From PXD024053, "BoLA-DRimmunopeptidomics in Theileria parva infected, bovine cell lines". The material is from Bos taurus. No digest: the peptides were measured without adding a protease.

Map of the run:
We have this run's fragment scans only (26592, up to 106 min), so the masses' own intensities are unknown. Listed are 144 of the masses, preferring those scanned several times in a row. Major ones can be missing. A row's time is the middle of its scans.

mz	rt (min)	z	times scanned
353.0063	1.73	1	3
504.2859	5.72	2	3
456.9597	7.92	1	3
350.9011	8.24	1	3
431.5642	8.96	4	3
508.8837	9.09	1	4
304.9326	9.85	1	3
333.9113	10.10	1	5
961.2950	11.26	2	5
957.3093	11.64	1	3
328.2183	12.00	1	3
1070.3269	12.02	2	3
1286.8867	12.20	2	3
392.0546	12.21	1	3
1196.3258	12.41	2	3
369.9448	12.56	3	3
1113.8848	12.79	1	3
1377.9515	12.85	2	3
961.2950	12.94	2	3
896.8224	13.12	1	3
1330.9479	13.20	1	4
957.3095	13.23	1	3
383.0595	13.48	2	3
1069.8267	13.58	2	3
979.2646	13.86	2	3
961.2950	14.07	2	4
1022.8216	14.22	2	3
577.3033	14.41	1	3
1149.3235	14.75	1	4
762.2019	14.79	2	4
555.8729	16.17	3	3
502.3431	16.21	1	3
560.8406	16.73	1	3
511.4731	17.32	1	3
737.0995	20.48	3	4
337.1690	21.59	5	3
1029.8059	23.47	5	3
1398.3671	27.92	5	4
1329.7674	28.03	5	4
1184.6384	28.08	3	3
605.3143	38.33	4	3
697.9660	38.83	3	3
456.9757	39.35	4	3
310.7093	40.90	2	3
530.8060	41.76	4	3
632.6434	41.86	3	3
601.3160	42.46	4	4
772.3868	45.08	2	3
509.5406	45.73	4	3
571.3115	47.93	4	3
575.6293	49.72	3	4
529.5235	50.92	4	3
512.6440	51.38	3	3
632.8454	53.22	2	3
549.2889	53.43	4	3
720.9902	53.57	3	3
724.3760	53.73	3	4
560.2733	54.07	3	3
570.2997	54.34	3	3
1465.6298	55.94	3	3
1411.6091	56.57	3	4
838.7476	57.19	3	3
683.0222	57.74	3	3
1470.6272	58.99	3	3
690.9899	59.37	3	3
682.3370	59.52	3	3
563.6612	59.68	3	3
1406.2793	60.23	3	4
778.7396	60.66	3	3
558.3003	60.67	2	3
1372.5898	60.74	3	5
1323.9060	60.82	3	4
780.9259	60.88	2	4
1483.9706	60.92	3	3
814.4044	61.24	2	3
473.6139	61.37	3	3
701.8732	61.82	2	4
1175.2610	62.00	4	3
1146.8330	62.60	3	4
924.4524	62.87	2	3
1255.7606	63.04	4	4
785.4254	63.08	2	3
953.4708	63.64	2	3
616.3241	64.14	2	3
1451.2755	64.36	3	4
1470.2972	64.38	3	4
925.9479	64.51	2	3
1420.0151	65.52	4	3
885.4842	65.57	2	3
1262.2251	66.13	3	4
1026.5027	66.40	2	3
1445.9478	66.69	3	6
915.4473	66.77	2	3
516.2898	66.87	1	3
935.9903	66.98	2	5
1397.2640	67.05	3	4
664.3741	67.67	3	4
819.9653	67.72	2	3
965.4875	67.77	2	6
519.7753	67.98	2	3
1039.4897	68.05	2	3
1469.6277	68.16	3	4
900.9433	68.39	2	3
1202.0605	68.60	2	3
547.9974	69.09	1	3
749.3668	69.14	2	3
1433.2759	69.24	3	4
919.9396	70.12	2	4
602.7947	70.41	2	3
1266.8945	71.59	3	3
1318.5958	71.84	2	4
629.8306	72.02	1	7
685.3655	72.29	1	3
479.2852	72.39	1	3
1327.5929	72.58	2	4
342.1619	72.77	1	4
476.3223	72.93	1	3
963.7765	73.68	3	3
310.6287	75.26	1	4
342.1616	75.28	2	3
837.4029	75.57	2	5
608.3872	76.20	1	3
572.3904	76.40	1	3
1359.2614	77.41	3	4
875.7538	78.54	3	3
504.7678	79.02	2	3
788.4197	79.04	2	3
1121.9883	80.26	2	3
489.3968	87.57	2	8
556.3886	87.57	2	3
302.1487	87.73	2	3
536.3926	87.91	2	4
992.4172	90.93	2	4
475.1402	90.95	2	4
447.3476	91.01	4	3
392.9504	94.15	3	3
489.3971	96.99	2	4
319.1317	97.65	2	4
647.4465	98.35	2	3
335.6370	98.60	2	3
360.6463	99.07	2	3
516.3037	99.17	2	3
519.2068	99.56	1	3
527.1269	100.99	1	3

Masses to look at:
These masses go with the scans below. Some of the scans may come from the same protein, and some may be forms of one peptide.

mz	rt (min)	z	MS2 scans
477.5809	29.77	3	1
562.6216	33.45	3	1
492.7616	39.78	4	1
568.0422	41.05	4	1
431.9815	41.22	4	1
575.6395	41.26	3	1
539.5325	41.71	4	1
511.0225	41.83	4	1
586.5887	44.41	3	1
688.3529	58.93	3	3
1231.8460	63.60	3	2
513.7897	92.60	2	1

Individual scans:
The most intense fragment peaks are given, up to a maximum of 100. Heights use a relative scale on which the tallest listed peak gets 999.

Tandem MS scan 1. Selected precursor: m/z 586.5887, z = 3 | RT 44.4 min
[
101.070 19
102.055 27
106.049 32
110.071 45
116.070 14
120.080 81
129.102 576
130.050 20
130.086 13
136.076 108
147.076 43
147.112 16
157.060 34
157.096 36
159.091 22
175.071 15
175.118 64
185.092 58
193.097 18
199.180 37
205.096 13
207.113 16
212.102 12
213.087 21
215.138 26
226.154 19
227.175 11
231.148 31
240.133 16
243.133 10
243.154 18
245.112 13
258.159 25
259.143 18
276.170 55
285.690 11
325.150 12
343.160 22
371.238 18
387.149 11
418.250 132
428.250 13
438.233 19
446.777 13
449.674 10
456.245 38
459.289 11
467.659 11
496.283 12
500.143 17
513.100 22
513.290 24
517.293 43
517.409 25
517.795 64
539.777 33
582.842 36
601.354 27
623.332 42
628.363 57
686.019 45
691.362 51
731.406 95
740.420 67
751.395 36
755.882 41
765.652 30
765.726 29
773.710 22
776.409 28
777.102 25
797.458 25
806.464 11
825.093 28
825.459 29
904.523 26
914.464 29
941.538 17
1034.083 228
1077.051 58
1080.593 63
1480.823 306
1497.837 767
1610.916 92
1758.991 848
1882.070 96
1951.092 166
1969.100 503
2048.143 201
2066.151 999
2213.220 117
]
Putative IDs: no peptide assigned

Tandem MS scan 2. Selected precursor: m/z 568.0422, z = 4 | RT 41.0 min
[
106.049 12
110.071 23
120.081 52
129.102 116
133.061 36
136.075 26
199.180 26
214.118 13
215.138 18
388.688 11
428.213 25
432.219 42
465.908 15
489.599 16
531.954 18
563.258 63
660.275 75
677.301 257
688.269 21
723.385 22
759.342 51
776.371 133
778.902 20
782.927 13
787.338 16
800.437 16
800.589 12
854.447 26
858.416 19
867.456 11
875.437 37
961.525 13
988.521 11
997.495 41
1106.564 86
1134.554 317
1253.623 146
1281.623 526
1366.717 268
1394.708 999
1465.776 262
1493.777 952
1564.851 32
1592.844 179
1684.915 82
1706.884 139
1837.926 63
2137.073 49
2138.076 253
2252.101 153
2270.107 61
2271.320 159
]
Putative IDs:
* PKYREWHHFLVVNMKGNN	fairly confident
Protein: Phosphatidylethanolamine-binding protein 1 (PEBP1, P13696)
Fragment ions: 110.071 H immonium; 120.081 F immonium; 133.061 y(1); 136.075 Y immonium; 214.118 internal VN; 388.688 y(7)++; 432.219 y(4); 563.258 y(5); 660.275 y(6)-NH3; 677.301 y(6); 759.342 y(7)-NH3; 776.371 y(7); 858.416 y(8)-NH3; 875.437 y(8); 988.521 y(9); 997.495 b(7); 1106.564 a(8); 1134.554 b(8); 1253.623 a(9); 1281.623 b(9); 1366.717 a(10); 1394.708 b(10); 1465.776 a(11); 1493.777 b(11); 1564.851 a(12); 1592.844 b(12); 1706.884 b(13); 1837.926 b(14); 2137.073 b(17)

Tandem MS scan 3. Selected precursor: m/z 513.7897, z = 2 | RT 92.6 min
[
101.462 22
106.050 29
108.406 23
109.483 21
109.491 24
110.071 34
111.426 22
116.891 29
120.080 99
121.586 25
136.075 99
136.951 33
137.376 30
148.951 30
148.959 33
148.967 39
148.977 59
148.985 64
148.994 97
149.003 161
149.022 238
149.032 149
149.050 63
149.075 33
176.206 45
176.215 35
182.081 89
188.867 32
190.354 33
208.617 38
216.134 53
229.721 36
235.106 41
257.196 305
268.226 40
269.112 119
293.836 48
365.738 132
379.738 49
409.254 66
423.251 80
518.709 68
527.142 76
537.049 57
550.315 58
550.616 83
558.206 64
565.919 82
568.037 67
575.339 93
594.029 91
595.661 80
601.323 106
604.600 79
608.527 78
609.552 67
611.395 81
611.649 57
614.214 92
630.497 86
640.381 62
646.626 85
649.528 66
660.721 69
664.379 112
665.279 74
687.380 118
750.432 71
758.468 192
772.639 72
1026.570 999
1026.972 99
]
Putative IDs: unknown

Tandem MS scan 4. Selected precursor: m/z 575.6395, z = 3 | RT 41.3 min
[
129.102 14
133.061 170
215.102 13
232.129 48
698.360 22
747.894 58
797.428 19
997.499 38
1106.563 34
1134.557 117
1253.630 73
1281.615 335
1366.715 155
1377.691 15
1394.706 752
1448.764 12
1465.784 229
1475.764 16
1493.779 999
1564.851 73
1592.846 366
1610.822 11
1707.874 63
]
Relative to scan 2, the neutral mass is about 544.24 Da lighter. Shared peaks include that scan's b(7), b(8), b(9), b(10), b(11), b(12) and y(1). Shifted by that mass: scan 2's y(7) to 232.129 (y(2) here).
Putative IDs:
* PKYREWHHFLVVN	confident
Protein: Phosphatidylethanolamine-binding protein 1 (PEBP1, P13696)
Fragment ions: 133.061 y(1); 215.102 y(2)-NH3; 232.129 y(2); 997.499 b(7); 1106.563 a(8); 1134.557 b(8); 1253.630 a(9); 1281.615 b(9); 1366.715 a(10); 1377.691 b(10)-NH3; 1394.706 b(10); 1465.784 a(11); 1475.764 b(11)-H2O; 1493.779 b(11); 1564.851 a(12); 1592.846 b(12); 1610.822 y(12)-NH3

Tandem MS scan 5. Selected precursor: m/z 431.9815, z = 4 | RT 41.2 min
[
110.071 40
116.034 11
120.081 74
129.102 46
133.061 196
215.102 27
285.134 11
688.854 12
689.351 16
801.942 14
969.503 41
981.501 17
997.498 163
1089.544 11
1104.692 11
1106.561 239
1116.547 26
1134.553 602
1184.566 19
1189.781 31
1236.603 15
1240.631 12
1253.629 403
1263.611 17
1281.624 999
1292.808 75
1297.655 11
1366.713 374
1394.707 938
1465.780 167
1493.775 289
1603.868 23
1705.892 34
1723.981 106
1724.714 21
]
The same neutral mass as scan 4, in a different charge state and at about the same time. The peaks in common include scan 4's b(7), b(8), b(9), b(10), b(11) and y(1).
Putative IDs:
* PKYREWHHFLVVN	fairly confident
Protein: Phosphatidylethanolamine-binding protein 1 (PEBP1, P13696)
Fragment ions: 110.071 H immonium; 116.034 y(1)-NH3; 120.081 F immonium; 133.061 y(1); 215.102 y(2)-NH3; 285.134 internal HF; 688.854 b(10)-H2O++; 689.351 b(10)-H2O++ isotope; 969.503 a(7); 997.498 b(7); 1106.561 a(8); 1116.547 b(8)-H2O; 1134.553 b(8); 1253.629 a(9); 1263.611 b(9)-H2O; 1281.624 b(9); 1366.713 a(10); 1394.707 b(10); 1465.780 a(11); 1493.775 b(11)

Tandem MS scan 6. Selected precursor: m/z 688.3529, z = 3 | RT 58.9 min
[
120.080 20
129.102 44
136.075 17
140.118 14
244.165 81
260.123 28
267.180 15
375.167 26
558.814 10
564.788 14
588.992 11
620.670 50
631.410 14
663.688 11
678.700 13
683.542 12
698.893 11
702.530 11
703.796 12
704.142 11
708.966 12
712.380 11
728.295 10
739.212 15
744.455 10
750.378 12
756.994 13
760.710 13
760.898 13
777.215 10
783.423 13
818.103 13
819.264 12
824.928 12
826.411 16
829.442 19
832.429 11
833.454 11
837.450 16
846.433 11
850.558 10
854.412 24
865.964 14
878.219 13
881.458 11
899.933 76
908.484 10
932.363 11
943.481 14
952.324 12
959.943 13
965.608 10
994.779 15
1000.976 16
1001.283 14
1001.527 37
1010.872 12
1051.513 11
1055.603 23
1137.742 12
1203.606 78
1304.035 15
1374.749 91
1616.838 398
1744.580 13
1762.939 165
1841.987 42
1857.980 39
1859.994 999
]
Putative IDs: unassigned

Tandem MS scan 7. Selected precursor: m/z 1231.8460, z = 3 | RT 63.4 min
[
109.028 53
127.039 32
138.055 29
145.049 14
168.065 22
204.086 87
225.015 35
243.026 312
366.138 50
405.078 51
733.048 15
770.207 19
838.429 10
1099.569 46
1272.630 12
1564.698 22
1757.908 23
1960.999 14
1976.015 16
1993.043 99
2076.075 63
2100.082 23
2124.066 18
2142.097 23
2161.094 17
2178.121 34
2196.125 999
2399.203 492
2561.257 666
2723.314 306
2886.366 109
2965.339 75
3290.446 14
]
Putative IDs: not identified

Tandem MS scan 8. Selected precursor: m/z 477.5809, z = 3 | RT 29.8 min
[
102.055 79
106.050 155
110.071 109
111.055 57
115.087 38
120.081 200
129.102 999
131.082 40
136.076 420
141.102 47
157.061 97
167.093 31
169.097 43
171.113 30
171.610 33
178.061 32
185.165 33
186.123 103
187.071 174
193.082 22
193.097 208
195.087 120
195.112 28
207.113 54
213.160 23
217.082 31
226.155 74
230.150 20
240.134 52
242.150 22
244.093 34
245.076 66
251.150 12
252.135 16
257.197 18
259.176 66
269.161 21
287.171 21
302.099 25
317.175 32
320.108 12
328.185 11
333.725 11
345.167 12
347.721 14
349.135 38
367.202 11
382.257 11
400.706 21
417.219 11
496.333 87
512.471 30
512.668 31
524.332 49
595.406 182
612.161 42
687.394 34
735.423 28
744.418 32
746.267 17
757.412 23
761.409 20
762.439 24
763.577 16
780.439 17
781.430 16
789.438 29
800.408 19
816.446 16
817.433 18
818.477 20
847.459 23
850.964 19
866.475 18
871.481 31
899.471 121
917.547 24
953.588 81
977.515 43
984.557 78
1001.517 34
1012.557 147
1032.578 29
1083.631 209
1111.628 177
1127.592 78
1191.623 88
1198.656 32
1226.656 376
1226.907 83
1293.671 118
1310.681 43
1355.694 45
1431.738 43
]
Putative IDs:
* GHGKYEKVLVDEG	confident
Protein: Lymphocyte specific protein 1 (LSP1, A0AAA9S939)
Fragment ions: 102.055 E immonium; 110.071 H immonium; 136.076 Y immonium; 167.093 a(2); 187.071 y(2)-H2O; 195.087 b(2); 302.099 y(3)-H2O; 320.108 y(3); 328.185 internal LVD; 400.706 b(7)++; 800.408 b(7); 871.481 a(8); 899.471 b(8); 984.557 a(9); 1012.557 b(9); 1083.631 a(10); 1111.628 b(10); 1198.656 a(11); 1226.656 b(11); 1355.694 b(12)

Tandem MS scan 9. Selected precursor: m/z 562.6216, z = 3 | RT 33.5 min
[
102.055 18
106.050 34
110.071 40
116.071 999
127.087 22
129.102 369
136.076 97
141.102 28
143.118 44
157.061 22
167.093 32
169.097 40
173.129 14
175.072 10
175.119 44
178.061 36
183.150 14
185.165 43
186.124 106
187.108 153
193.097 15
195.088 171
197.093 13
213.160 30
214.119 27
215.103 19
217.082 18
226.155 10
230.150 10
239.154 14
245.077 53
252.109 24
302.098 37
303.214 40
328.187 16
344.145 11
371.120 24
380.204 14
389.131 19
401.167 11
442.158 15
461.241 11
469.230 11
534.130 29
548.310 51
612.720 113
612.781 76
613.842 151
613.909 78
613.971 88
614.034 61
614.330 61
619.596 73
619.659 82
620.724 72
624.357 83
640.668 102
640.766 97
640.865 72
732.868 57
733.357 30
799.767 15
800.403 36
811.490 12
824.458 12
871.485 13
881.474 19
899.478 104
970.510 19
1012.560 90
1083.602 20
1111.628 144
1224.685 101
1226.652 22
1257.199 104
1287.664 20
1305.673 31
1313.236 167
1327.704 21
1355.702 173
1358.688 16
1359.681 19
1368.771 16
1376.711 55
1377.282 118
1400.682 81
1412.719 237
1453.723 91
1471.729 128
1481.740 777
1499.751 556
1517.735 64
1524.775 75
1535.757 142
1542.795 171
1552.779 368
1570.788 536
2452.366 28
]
Relative to scan 8, the neutral mass is about 255.12 Da heavier. Shared peaks include that scan's b(2), b(7), b(8), b(9), b(10), b(11) and b(12).
Putative IDs:
* GHGKYEKVLVDEGSAP	confident
Protein: Lymphocyte specific protein 1 (LSP1, A0AAA9S939)
Fragment ions: 102.055 E immonium; 110.071 H immonium; 116.071 y(1); 136.076 Y immonium; 167.093 a(2); 169.097 y(2)-H2O; 185.165 internal VL-CO; 186.124 internal GK; 187.108 y(2); 195.088 b(2); 213.160 internal VL; 215.103 internal VD; 217.082 internal DE-CO; 245.077 internal DE; 252.109 b(3); 302.098 internal DEG; 328.187 internal LVD; 344.145 internal VDE; 380.204 b(4); 389.131 internal DEGS; 401.167 internal VDEG; 800.403 b(7); 871.485 a(8); 899.478 b(8); 1012.560 b(9); 1111.628 b(10); 1226.652 b(11); 1327.704 a(12); 1355.702 b(12); 1412.719 b(13); 1481.740 b(14)-H2O; 1499.751 b(14); 1542.795 a(15); 1552.779 b(15)-H2O; 1570.788 b(15)

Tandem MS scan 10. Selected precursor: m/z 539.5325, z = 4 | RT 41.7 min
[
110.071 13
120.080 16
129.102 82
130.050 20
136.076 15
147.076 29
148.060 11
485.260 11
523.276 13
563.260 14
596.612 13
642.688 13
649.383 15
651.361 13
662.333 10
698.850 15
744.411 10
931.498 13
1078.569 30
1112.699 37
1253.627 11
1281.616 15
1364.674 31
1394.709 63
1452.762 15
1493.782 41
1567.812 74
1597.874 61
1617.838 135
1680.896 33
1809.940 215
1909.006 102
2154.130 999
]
Compared with scan 2, this peptide measures about 114.04 Da lighter. Shared peaks include scan 2's b(9), b(10) and b(11). Moved by the same mass: scan 2's y(6) to 563.260 (y(5) here), y(7) to 662.333 (y(6) here).
Putative IDs:
* PKYREWHHFLVVNMKGN	fairly confident
Protein: Phosphatidylethanolamine-binding protein 1 (PEBP1, P13696)
Fragment ions: 110.071 H immonium; 120.080 F immonium; 136.076 Y immonium; 563.260 y(5); 662.333 y(6); 1253.627 a(9); 1281.616 b(9); 1394.709 b(10); 1493.782 b(11)

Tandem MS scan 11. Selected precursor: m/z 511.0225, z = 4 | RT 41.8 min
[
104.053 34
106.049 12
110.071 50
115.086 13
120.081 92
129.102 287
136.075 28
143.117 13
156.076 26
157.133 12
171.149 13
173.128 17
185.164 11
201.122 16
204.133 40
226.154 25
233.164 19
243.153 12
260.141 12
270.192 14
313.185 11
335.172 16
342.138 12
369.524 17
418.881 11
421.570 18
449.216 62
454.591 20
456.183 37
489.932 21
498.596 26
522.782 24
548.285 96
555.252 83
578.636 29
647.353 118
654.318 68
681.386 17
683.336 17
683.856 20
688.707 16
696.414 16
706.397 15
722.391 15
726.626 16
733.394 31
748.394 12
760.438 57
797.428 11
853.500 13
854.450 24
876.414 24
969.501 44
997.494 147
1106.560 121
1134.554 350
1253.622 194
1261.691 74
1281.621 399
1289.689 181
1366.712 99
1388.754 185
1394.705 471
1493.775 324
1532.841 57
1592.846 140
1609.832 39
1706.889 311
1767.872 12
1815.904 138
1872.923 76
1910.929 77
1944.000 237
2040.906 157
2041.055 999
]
Relative to scan 10, the neutral mass is about 114.04 Da lighter. Recurring here: that scan's b(9), b(10) and b(11). Moved by the same mass: that scan's y(5) to 449.216 (y(4) here), y(6) to 548.285 (y(5) here).
Putative IDs:
* PKYREWHHFLVVNMKG	confident
Protein: Phosphatidylethanolamine-binding protein 1 (PEBP1, P13696)
Fragment ions: 104.053 M immonium; 110.071 H immonium; 120.081 F immonium; 136.075 Y immonium; 204.133 y(2); 226.154 b(2); 260.141 internal MK; 313.185 internal VVN; 335.172 y(3); 449.216 y(4); 498.596 b(11)+++; 522.782 y(9)++; 548.285 y(5); 647.353 y(6); 760.438 y(7); 969.501 a(7); 997.494 b(7); 1106.560 a(8); 1134.554 b(8); 1253.622 a(9); 1281.621 b(9); 1366.712 a(10); 1394.705 b(10); 1493.775 b(11); 1592.846 b(12); 1706.889 b(13); 1815.904 y(14); 1944.000 y(15); 2041.055 prec

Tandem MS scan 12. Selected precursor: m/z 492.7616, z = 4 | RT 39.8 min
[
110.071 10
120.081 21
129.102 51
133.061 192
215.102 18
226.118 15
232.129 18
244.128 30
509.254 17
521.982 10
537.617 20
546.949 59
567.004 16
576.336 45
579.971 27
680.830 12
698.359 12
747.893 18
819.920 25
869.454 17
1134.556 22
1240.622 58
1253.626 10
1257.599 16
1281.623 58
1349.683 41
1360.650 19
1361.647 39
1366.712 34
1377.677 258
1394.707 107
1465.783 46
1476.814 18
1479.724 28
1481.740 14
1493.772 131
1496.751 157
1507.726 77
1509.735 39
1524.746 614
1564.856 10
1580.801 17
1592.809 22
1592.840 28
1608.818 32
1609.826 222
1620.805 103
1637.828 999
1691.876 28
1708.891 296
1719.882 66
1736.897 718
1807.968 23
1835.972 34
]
Relative to scan 5, the neutral mass is about 243.12 Da heavier. Recurring here: that scan's y(1). Moved by the same mass: scan 5's b(7) to 1240.622 (b(9) here), b(8) to 1377.677 (b(10) here), b(9) to 1524.746 (b(11) here), b(10) to 1637.828 (b(12) here), b(11) to 1736.897 (b(13) here).
Putative IDs:
* KDPKYREWHHFLVVN	confident
Protein: Phosphatidylethanolamine-binding protein 1 (PEBP1, P13696)
Fragment ions: 110.071 H immonium; 120.081 F immonium; 133.061 y(1); 215.102 y(2)-NH3; 226.118 b(2)-H2O; 232.129 y(2); 244.128 b(2); 680.830 b(10)-NH3++; 1240.622 b(9); 1349.683 a(10); 1360.650 b(10)-NH3; 1377.677 b(10); 1481.740 y(11)-H2O; 1496.751 a(11); 1507.726 b(11)-NH3; 1524.746 b(11); 1609.826 y(12)-H2O; 1620.805 b(12)-NH3; 1637.828 b(12); 1708.891 a(13); 1719.882 b(13)-NH3; 1736.897 b(13); 1807.968 a(14); 1835.972 b(14)

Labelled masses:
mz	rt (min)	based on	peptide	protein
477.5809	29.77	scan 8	GHGKYEKVLVDEG	LSP1
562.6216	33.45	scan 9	GHGKYEKVLVDEGSAP	LSP1
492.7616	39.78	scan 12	KDPKYREWHHFLVVN	PEBP1
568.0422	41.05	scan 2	PKYREWHHFLVVNMKGNN	PEBP1
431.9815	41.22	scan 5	PKYREWHHFLVVN	PEBP1
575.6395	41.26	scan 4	PKYREWHHFLVVN	PEBP1
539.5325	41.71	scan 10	PKYREWHHFLVVNMKGN	PEBP1
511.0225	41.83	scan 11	PKYREWHHFLVVNMKG	PEBP1
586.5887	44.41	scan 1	no label	-
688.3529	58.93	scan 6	no label	-
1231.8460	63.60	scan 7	no label	-
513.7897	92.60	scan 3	no label	-

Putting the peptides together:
- Scans 2, 4, 5, 10, 11 and 12: 5 peptides of Phosphatidylethanolamine-binding protein 1 (PEBP1, P13696). These scans cover residues 77-96 of its 187 residues.
- Scans 8 and 9: 2 peptides of Lymphocyte specific protein 1 (LSP1, A0AAA9S939). These scans cover residues 519-534 of its 534 residues.